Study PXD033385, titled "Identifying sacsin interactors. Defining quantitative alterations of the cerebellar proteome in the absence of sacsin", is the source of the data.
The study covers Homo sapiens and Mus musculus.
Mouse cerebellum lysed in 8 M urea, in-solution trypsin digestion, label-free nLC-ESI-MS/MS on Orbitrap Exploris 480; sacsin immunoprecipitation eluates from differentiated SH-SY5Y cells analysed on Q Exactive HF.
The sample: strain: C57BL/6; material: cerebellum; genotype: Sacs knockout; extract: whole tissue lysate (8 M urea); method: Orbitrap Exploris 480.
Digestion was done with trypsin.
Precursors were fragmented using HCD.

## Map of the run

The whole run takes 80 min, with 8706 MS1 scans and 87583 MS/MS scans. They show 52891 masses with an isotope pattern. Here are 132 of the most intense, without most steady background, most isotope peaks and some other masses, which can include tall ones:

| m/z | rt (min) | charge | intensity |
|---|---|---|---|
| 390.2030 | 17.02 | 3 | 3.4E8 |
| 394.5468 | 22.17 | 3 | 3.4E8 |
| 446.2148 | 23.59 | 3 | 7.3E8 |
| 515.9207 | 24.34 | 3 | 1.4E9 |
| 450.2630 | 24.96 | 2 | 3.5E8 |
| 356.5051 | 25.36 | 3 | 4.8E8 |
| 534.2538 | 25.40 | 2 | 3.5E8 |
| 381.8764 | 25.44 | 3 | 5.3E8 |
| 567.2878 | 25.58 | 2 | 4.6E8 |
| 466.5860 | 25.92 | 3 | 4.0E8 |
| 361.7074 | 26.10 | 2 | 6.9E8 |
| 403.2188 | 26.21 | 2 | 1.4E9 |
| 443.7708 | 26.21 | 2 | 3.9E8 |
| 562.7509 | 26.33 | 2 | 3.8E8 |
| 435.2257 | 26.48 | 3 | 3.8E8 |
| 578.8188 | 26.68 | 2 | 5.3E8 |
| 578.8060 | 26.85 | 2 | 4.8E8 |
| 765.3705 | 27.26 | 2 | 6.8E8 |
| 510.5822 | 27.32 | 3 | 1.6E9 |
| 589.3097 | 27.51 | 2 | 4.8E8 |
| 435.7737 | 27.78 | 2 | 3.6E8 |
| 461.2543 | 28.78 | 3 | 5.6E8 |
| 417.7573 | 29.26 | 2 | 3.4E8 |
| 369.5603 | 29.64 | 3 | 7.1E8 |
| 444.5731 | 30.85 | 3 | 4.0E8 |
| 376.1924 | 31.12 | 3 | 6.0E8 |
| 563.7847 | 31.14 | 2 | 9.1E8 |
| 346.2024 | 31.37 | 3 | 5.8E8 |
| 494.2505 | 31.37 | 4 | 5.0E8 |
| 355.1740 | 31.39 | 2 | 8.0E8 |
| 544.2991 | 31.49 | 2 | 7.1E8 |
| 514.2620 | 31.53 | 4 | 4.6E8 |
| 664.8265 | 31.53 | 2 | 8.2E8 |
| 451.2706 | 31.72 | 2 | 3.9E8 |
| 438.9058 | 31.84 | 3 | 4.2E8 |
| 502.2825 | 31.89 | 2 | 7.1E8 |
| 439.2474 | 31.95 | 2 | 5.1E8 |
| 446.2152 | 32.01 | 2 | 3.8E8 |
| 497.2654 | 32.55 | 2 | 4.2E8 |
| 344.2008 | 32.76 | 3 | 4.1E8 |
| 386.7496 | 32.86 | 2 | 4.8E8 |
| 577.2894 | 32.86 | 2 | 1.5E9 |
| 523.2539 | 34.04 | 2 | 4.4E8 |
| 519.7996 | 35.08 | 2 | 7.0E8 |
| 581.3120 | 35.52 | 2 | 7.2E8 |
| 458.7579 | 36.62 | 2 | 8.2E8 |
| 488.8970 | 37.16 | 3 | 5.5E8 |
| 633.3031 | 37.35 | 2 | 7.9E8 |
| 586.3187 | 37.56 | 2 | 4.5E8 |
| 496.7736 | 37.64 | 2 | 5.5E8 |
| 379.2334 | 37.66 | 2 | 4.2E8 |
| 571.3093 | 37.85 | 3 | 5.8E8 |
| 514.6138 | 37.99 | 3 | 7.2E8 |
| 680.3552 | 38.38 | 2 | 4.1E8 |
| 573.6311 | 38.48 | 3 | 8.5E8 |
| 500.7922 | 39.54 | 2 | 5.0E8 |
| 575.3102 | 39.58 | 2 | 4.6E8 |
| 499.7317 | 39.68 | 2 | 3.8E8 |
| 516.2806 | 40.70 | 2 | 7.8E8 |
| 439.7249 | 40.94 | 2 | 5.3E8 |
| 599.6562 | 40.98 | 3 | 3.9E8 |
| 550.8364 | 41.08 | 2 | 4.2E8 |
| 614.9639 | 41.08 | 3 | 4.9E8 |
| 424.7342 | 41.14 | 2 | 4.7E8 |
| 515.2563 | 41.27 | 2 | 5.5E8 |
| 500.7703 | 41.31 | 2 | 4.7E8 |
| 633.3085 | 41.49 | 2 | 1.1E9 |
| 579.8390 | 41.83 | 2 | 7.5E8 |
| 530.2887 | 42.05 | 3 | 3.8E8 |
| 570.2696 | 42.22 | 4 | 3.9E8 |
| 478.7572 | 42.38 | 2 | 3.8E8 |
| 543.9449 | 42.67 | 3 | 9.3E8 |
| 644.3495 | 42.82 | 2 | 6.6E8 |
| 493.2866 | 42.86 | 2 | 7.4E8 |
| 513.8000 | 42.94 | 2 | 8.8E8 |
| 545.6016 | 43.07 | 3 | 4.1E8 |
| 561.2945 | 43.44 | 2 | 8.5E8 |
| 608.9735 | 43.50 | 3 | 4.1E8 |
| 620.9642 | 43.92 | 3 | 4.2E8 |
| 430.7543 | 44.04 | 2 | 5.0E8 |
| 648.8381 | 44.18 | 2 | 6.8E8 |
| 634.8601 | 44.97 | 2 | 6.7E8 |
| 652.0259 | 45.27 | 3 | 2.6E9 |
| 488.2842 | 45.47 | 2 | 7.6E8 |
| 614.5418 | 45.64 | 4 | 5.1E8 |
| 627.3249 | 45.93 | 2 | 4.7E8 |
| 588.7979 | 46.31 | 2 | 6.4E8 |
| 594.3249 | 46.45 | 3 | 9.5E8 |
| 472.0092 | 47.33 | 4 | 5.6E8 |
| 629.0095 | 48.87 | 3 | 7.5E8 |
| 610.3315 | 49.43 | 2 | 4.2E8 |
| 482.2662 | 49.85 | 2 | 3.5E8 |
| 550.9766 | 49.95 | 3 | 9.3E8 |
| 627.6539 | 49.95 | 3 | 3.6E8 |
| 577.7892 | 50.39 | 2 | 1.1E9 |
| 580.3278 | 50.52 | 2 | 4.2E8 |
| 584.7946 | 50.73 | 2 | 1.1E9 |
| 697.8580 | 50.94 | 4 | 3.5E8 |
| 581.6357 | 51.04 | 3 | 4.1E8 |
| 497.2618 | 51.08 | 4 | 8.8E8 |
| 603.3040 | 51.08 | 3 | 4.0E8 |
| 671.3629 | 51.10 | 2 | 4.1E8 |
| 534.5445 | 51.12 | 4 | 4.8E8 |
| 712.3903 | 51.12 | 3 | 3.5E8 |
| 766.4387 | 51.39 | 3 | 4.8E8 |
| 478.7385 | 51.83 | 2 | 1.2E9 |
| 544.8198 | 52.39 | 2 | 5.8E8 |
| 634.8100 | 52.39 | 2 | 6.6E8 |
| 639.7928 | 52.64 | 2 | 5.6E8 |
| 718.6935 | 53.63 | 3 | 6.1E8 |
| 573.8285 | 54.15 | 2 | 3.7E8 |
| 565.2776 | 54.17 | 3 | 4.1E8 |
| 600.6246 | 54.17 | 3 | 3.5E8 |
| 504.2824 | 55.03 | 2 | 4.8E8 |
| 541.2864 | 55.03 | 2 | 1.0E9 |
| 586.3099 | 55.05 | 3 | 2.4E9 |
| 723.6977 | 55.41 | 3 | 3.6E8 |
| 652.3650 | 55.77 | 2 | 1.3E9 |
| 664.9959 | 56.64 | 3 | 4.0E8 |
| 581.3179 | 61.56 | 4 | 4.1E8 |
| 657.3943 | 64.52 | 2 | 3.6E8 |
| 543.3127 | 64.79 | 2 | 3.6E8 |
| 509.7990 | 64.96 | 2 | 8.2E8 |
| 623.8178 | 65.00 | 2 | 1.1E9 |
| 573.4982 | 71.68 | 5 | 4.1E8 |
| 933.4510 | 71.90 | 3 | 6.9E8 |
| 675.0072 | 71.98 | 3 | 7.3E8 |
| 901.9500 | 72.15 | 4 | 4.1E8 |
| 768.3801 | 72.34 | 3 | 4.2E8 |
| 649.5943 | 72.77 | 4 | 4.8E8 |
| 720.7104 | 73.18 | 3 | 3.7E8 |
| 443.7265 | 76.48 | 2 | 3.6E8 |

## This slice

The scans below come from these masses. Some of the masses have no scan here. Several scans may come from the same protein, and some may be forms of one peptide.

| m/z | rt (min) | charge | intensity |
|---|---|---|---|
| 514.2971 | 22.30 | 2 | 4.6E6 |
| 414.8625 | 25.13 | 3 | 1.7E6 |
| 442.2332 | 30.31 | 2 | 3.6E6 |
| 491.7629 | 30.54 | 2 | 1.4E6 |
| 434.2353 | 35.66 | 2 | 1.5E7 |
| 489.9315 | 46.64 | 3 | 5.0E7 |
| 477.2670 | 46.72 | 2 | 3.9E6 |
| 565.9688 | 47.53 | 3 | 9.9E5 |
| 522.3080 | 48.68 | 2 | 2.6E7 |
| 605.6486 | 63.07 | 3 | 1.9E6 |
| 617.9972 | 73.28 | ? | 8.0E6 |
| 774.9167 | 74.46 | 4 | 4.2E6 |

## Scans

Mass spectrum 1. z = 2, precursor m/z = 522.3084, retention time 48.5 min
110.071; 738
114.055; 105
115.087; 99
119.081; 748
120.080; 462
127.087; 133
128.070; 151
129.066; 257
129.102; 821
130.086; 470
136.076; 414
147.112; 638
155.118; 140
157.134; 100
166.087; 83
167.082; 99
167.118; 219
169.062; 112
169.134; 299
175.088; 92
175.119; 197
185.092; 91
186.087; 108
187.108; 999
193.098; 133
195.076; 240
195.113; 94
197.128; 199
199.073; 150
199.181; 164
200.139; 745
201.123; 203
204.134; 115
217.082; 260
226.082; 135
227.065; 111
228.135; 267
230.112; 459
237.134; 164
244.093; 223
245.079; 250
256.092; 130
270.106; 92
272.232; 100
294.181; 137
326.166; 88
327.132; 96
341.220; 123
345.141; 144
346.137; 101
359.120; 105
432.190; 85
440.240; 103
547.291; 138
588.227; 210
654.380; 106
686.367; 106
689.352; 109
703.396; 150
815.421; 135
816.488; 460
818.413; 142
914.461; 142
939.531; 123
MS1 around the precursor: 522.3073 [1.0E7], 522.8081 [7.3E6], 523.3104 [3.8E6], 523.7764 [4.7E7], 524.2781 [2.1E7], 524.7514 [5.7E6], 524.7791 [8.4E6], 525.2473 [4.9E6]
Best hit: unassigned

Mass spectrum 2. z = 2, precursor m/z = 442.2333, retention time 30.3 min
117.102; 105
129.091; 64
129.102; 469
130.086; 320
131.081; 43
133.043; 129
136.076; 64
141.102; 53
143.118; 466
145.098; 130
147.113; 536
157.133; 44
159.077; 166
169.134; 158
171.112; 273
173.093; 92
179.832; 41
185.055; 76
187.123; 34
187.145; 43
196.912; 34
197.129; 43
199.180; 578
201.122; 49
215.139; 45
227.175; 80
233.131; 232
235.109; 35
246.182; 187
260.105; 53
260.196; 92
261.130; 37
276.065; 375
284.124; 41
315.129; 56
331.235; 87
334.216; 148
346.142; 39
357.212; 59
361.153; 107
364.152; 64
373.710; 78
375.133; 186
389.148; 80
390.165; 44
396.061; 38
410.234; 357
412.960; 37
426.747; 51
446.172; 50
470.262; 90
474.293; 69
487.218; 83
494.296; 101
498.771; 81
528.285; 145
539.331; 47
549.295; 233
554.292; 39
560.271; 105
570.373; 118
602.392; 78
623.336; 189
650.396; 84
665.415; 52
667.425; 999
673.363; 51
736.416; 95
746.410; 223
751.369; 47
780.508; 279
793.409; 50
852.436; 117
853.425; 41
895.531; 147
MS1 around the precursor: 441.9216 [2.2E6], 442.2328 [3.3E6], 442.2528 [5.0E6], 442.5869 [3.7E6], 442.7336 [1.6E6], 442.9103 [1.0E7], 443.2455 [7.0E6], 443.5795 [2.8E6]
Best hit: M(ox)LEYALK
Confidence in the match: 99%
Close rivals: none in contention
Source protein: Striatin-3 (Strn3, Q9ERG2) (or a close relative)
Identified fragments: y1 at 147.113, y2 at 260.196, y3 at 331.235, y4 at 494.296, y5 at 623.336, y6 at 736.416, b2 at 261.130, b3 at 390.165, y1-H2O at 129.102, y1-NH3 at 130.086, b2-CH4SO at 197.129, b5-CH4SO at 560.271, a2 at 233.131, precursor-CH4SO++ at 410.234, immonium Y at 136.076
Likely also present: VAVC(cam)DIPPRGLK/3 at m/z 442.25, with b2 at 171.112, y5 at 570.373, y6 at 667.425, y7 at 780.508, y8 at 895.531

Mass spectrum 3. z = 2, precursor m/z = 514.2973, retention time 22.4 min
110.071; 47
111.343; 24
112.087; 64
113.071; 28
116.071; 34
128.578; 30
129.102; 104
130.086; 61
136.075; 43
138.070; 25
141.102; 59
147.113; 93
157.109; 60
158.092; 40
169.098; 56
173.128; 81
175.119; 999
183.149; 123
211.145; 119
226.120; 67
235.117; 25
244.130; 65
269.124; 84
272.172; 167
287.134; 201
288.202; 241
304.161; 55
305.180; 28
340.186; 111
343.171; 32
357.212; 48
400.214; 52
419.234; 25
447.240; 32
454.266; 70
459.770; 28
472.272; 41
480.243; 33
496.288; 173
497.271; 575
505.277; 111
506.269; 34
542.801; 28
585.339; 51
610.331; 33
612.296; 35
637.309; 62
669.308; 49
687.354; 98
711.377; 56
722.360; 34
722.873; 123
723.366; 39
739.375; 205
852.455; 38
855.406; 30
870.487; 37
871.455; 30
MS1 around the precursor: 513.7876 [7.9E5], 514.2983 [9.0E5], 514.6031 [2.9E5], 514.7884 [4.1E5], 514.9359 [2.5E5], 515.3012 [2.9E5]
Best hit: no confident match

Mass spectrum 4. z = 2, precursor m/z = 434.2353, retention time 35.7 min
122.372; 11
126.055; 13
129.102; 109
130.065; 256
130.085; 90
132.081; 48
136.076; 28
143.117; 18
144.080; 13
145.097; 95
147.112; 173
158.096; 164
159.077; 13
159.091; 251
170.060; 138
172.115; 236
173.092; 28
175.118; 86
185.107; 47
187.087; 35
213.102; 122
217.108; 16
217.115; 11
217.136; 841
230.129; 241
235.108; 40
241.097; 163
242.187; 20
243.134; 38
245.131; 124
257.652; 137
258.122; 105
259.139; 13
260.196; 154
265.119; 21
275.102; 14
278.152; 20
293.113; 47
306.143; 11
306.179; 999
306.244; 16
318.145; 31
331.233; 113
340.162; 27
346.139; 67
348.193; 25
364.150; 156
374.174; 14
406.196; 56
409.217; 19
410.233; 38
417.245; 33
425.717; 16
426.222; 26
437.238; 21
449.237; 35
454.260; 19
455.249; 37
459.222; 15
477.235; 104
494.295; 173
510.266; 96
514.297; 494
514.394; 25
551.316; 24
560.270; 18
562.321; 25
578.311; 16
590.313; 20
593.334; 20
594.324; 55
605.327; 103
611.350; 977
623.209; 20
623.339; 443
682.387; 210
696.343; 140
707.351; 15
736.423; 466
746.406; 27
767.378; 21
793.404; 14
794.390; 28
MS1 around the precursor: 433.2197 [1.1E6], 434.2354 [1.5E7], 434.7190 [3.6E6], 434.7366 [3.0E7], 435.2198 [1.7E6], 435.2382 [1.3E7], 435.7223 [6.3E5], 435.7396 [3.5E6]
Relative to scan 2, the neutral mass is about 16.00 Da lighter. The peaks in common include scan 2's y1, y2, y3, y4, y5 and y6. Moved by the same mass: that scan's b2 to 245.131, b3 to 374.174.
Best hit: MLEYALK
Confidence in the match: 99%
Close rivals: none in contention
Source protein: Striatin-3 (Strn3, Q9ERG2) (or a close relative)
Identified fragments: y1 at 147.112, y2 at 260.196, y3 at 331.233, y4 at 494.295, y5 at 623.339, y6 at 736.423, b2 at 245.131, b3 at 374.174, y1-H2O at 129.102, y1-NH3 at 130.085, y2-H2O at 242.187, y5-H2O at 605.327, a2 at 217.136, int EYA-H2O at 346.139, int YAL at 348.193, int EYA at 364.150, int LEY at 406.196, int LEYA at 477.235, immonium Y at 136.076
Likely also present: WAPPLER/2 at m/z 434.74, with y1 at 175.118, b2 at 258.122, y3 at 417.245, y4 at 514.297, y5 at 611.350, y6 at 682.387

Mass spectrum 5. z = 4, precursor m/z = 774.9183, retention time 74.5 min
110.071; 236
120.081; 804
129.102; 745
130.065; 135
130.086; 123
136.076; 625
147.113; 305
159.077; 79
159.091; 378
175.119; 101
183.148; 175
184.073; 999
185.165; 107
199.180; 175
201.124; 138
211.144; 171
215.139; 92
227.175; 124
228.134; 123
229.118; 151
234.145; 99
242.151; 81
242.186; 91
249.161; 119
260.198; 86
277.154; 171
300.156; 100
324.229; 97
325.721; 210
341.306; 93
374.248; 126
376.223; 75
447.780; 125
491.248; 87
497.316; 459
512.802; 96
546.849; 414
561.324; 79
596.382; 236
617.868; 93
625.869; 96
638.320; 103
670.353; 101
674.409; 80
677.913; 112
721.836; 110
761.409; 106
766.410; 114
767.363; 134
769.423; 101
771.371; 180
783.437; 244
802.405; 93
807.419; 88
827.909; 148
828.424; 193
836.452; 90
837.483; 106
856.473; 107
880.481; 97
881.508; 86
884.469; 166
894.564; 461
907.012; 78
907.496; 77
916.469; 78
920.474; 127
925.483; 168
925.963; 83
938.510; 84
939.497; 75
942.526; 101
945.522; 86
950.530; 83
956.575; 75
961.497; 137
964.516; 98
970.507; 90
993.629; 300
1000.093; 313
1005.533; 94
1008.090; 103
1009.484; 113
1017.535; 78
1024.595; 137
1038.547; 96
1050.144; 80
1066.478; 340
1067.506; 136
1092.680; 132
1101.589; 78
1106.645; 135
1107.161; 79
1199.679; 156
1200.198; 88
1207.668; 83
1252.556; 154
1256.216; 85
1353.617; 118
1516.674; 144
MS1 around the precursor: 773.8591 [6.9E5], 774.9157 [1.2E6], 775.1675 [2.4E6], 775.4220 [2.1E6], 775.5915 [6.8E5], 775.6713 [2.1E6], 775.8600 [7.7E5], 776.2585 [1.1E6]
Best hit: ILRVAPPFVVVYLIYTWGNQEFEQSK
Confidence in the match: 99%
Close rivals: none in contention
Source protein: Cytochrome b-c1 complex subunit 8 (Uqcrq, Q9CQ69)
Identified fragments: y1 at 147.113, y2 at 234.145, y4 at 491.248, y5 at 638.320, y6 at 767.363, y9 at 1066.478, y10 at 1252.556, y11 at 1353.617, y12 at 1516.674, b2 at 227.175, b6++ at 325.721, b7++ at 374.248, b8 at 894.564, b8++ at 447.780, b9 at 993.629, b9++ at 497.316, b10 at 1092.680, b10++ at 546.849, b11++ at 596.382, b12++ at 677.913, y1-H2O at 129.102, y1-NH3 at 130.086, a2 at 199.180, int VYL at 376.223, immonium F at 120.081, immonium Y at 136.076, immonium W at 159.091

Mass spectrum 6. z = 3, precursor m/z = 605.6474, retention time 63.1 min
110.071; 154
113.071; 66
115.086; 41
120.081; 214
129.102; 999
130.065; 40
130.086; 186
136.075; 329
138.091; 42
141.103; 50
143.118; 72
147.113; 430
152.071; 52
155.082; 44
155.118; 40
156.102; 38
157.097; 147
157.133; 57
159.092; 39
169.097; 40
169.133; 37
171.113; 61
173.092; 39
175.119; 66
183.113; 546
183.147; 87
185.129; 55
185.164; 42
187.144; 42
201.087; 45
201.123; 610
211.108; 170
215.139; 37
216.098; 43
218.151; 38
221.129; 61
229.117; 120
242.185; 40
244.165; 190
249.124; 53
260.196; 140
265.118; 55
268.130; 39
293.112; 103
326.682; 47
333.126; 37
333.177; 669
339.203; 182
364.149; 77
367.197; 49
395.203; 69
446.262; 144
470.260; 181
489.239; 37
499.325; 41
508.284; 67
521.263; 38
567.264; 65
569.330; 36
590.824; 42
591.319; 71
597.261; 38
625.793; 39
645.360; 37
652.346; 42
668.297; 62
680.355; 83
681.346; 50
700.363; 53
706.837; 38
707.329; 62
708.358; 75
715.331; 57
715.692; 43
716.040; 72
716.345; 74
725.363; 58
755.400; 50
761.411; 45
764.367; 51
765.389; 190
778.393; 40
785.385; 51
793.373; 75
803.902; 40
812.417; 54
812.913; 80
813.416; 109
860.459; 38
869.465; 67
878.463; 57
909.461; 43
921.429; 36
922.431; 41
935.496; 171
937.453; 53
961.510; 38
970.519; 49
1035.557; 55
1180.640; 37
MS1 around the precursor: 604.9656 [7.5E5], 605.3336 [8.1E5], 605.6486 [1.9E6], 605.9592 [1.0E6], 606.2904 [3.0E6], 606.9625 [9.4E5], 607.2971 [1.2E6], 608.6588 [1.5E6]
Best hit: VSHALAEGLGVIAC(triox)IGEK
Confidence in the match: 90%
Close rivals: none in contention
Source protein: Triosephosphate isomerase (Tpi1, P17751)
Identified fragments: y1 at 147.113, y3 at 333.177, y4 at 446.262, y5 at 597.261, y6 at 668.297, y9 at 937.453, b4 at 395.203, b5 at 508.284, b7 at 708.358, b8 at 765.389, b9 at 878.463, b10 at 935.496, y1-H2O at 129.102, y1-NH3 at 130.086, b2-H2O at 169.097, b9-H2O at 860.459, immonium H at 110.071

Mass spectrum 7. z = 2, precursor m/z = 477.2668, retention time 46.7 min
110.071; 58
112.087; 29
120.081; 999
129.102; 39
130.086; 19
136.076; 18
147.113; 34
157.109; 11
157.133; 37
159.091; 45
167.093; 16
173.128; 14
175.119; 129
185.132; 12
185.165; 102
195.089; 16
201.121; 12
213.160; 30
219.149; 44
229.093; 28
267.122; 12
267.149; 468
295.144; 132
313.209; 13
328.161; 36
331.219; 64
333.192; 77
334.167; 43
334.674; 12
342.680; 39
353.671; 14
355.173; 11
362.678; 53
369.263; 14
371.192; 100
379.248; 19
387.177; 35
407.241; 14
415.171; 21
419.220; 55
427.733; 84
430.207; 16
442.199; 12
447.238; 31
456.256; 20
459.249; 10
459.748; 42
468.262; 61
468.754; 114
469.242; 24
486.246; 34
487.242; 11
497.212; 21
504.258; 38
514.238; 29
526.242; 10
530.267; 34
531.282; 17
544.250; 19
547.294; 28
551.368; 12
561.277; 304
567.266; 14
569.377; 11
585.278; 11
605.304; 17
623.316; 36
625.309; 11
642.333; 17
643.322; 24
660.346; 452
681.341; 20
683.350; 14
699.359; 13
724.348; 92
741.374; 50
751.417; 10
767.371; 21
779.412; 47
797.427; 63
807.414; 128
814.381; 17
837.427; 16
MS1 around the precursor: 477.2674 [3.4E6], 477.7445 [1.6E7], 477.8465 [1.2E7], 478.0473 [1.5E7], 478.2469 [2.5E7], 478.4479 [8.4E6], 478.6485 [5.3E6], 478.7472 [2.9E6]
Best hit: VLGHSERR
Confidence in the match: 99%
Close rivals: none in contention
Source protein: Triosephosphate isomerase (Tpi1, P17751)
Identified fragments: y1 at 175.119, y2 at 331.219, y4 at 547.294, y5++ at 342.680, y6 at 741.374, y6++ at 371.192, y7++ at 427.733, b2 at 213.160, b4 at 407.241, b6 at 623.316, b7 at 779.412, y1-H2O at 157.109, y2-H2O at 313.209, y4-NH3 at 530.267, y5-NH3++ at 334.167, y6-NH3 at 724.348, y6-NH3++ at 362.678, y7-NH3 at 837.427, y7-NH3++ at 419.220, b6-H2O at 605.304, a2 at 185.165, a4 at 379.248, a7 at 751.417, precursor-H2O++ at 468.262, precursor-NH3++ at 468.754, immonium H at 110.071, immonium R-NH3 at 112.087

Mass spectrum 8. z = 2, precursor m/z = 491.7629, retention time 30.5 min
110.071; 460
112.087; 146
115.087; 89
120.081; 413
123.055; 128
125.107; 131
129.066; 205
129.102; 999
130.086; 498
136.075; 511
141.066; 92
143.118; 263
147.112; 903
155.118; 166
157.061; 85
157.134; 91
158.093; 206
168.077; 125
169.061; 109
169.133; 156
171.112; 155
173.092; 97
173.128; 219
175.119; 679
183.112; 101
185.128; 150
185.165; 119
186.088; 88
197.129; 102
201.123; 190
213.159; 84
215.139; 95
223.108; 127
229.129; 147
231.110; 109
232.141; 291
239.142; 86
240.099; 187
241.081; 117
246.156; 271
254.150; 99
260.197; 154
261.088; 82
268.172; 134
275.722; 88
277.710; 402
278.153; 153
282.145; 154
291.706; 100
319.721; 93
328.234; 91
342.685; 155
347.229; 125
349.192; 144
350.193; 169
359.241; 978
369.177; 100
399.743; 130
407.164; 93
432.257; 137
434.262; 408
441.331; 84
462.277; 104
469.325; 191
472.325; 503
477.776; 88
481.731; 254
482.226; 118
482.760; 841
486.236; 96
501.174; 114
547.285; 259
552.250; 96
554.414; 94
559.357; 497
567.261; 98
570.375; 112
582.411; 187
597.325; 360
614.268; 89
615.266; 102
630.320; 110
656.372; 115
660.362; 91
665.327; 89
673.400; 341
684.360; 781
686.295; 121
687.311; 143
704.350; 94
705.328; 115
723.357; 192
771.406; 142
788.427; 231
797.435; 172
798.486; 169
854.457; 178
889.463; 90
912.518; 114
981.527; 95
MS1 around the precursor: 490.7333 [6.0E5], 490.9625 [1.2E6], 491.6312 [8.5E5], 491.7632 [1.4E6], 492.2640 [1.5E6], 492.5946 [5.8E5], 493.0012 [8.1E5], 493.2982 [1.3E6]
Best hit: QGLSYSSLK
Confidence in the match: 99%
Close rivals: none in contention
Source protein: Interleukin-1 receptor accessory protein (Il1rap, Q61730)
Identified fragments: y1 at 147.112, y2 at 260.197, y3 at 347.229, y4 at 434.262, y5 at 597.325, y6 at 684.360, y6++ at 342.685, y7 at 797.435, y8 at 854.457, b2 at 186.088, y1-H2O at 129.102, y1-NH3 at 130.086, b2-H2O at 168.077, b2-NH3 at 169.061, b3-NH3 at 282.145, b4-NH3 at 369.177, b7-H2O at 705.328, a2 at 158.093, precursor-H2O++ at 482.760, immonium Y at 136.075

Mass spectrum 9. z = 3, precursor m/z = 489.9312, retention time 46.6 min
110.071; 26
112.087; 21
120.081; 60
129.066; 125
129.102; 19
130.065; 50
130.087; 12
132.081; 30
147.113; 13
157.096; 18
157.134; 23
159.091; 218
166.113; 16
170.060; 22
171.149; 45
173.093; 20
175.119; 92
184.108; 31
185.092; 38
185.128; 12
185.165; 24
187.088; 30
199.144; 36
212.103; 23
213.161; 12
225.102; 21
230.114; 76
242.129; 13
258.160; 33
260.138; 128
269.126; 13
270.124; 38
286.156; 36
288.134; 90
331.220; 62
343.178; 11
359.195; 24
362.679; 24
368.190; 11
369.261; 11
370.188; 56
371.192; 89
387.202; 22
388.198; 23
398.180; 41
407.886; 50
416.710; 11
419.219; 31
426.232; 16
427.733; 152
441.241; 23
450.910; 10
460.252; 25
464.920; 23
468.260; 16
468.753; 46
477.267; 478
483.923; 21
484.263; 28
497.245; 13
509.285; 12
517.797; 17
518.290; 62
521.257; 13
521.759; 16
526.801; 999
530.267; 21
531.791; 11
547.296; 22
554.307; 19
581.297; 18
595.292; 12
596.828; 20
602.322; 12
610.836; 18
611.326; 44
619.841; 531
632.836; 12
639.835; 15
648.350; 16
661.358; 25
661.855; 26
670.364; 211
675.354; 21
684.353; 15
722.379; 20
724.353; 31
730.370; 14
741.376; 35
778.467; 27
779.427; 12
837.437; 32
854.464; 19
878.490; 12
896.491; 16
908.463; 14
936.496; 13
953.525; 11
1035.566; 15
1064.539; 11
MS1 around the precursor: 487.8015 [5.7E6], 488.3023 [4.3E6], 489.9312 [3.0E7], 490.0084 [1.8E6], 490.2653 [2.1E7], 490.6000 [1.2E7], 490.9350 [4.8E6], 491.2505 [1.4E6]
Relative to scan 7, the neutral mass is about 514.25 Da heavier. The peaks in common include scan 7's y1, y2, y4, y6, y6++ and y7++.
Best hit: GATWVVLGHSERR
Confidence in the match: 99%
Close rivals: none in contention
Source protein: Triosephosphate isomerase (Tpi1, P17751)
Identified fragments: y1 at 175.119, y2 at 331.220, y2++ at 166.113, y4 at 547.296, y5 at 684.353, y6 at 741.376, y6++ at 371.192, y7 at 854.464, y7++ at 427.733, y8 at 953.525, y8++ at 477.267, y9++ at 526.801, y10++ at 619.841, y11++ at 670.364, b2 at 129.066, b3 at 230.114, y4-NH3 at 530.267, y6-NH3 at 724.353, y6-NH3++ at 362.679, y7-NH3 at 837.437, y7-NH3++ at 419.219, y8-NH3 at 936.496, y8-H2O++ at 468.260, y8-NH3++ at 468.753, y9-NH3 at 1035.566, y9-H2O++ at 517.797, y9-NH3++ at 518.290, y10-H2O++ at 610.836, y10-NH3++ at 611.326, y11-H2O++ at 661.358, y11-NH3++ at 661.855, b3-H2O at 212.103, b4-H2O at 398.180, b5-H2O at 497.245, precursor-H2O+++ at 483.923, int VV-CO at 171.149, int AT at 173.093, int VL-CO at 185.165, int VV at 199.144, int VL at 213.161, int WV-CO at 258.160, int TW-CO at 260.138, int TW-H2O at 270.124, int WV at 286.156, int TW at 288.134, int TWV at 387.202, immonium H at 110.071, immonium R-NH3 at 112.087, immonium W at 159.091

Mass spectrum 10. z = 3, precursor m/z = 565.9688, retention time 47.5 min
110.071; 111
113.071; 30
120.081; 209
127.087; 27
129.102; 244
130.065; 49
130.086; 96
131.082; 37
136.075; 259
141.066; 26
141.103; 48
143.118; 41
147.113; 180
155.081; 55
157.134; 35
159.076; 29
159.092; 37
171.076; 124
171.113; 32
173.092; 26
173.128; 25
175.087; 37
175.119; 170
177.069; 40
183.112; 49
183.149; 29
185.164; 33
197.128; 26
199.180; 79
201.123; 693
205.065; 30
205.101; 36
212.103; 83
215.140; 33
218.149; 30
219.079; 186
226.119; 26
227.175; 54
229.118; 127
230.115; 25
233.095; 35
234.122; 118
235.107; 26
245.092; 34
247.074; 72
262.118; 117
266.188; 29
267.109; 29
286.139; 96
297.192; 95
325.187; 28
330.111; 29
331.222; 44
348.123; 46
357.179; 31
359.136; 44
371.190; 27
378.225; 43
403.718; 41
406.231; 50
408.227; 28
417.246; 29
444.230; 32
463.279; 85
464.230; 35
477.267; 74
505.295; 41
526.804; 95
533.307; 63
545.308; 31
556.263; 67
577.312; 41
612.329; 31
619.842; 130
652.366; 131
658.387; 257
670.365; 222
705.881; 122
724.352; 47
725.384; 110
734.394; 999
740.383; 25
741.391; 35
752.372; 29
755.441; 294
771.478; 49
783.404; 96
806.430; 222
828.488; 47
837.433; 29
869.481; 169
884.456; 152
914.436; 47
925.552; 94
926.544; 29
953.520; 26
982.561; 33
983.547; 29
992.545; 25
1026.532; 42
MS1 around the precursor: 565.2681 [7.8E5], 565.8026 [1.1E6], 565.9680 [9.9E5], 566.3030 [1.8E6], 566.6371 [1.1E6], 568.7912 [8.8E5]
Relative to scan 9, this peptide measures about 228.11 Da heavier. Shared peaks include that scan's y1, y2, y6++, y8, y8++, y9++, y10++ and y11++. Shifted by that mass: scan 9's b2 to 357.179 (b4 here).
Best hit: DLGATWVVLGHSERR
Confidence in the match: 99%
Close rivals: none in contention
Source protein: Triosephosphate isomerase (Tpi1, P17751)
Identified fragments: y1 at 175.119, y2 at 331.222, y6++ at 371.190, y8 at 953.520, y8++ at 477.267, y9++ at 526.804, y10++ at 619.842, y11++ at 670.365, y12++ at 705.881, y13++ at 734.394, b2 at 229.118, b3 at 286.139, b4 at 357.179, y6-NH3 at 724.352, y7-NH3 at 837.433, y13-H2O++ at 725.384, a2 at 201.123, int GAT-H2O at 212.103, int GAT at 230.115, immonium H at 110.071, immonium W at 159.092
Likely also present: DMTMFVTASK/2 at m/z 565.76, with y1 at 147.113, b2 at 247.074, b3 at 348.123, y4 at 406.231, y5 at 505.295, y6 at 652.366, y7 at 783.404, y8 at 884.456

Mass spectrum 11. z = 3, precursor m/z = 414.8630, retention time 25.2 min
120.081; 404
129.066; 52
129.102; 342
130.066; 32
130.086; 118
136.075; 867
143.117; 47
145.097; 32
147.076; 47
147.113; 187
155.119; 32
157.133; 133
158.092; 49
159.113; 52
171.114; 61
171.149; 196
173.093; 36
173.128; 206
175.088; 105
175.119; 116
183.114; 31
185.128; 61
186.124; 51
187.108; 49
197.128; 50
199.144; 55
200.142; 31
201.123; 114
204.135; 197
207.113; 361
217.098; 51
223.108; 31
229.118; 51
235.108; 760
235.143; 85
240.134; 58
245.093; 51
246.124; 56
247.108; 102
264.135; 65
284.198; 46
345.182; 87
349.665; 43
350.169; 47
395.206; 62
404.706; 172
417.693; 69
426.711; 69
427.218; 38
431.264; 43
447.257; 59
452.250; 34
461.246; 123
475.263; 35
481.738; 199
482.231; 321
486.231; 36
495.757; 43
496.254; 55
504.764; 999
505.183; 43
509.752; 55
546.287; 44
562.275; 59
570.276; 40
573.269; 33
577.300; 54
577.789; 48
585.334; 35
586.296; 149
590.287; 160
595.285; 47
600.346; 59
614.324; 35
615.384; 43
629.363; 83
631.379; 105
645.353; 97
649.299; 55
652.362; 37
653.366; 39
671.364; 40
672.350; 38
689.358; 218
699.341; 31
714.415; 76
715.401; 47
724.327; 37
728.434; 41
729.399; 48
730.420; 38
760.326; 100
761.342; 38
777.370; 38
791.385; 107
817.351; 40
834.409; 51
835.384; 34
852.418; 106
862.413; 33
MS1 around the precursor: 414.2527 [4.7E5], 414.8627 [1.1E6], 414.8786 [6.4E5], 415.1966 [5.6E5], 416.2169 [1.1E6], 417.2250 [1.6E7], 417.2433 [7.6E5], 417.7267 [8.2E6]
Best hit: DFQYVDRDGK
Confidence in the match: 99%
Close rivals: none in contention
Source protein: Epsin-1 (Epn1, Q80VP1)
Identified fragments: y1 at 147.113, y2 at 204.135, y4 at 475.263, y5 at 590.287, y6 at 689.358, y6++ at 345.182, y7 at 852.418, y7++ at 426.711, y1-H2O at 129.102, y1-NH3 at 130.086, y2-H2O at 186.124, y2-NH3 at 187.108, y5-NH3 at 573.269, y7-H2O at 834.409, y7-NH3 at 835.384, y8-H2O++ at 481.738, y8-NH3++ at 482.231, b2-H2O at 245.093, a2 at 235.108, int VDRD at 486.231, immonium F at 120.081, immonium Y at 136.075

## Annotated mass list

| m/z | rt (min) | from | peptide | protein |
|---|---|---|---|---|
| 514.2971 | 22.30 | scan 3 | no label | - |
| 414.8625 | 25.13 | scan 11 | DFQYVDRDGK | Epn1 |
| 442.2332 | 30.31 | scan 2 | M(ox)LEYALK | Strn3 (or a close relative) |
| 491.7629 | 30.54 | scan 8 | QGLSYSSLK | Il1rap |
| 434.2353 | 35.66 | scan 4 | MLEYALK | Strn3 (or a close relative) |
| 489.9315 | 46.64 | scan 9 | GATWVVLGHSERR | Tpi1 |
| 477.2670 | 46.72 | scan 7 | VLGHSERR | Tpi1 |
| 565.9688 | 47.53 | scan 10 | DLGATWVVLGHSERR | Tpi1 |
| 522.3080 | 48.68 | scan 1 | no label | - |
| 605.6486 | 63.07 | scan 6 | VSHALAEGLGVIAC(triox)IGEK | Tpi1 |
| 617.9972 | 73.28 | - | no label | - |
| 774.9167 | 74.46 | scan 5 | ILRVAPPFVVVYLIYTWGNQEFEQSK | Uqcrq |

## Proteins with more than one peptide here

- Scans 6, 7, 9 and 10: 4 peptides of Triosephosphate isomerase (Tpi1, P17751). These scans cover residues 86-100 and 114-131 of its 249 residues.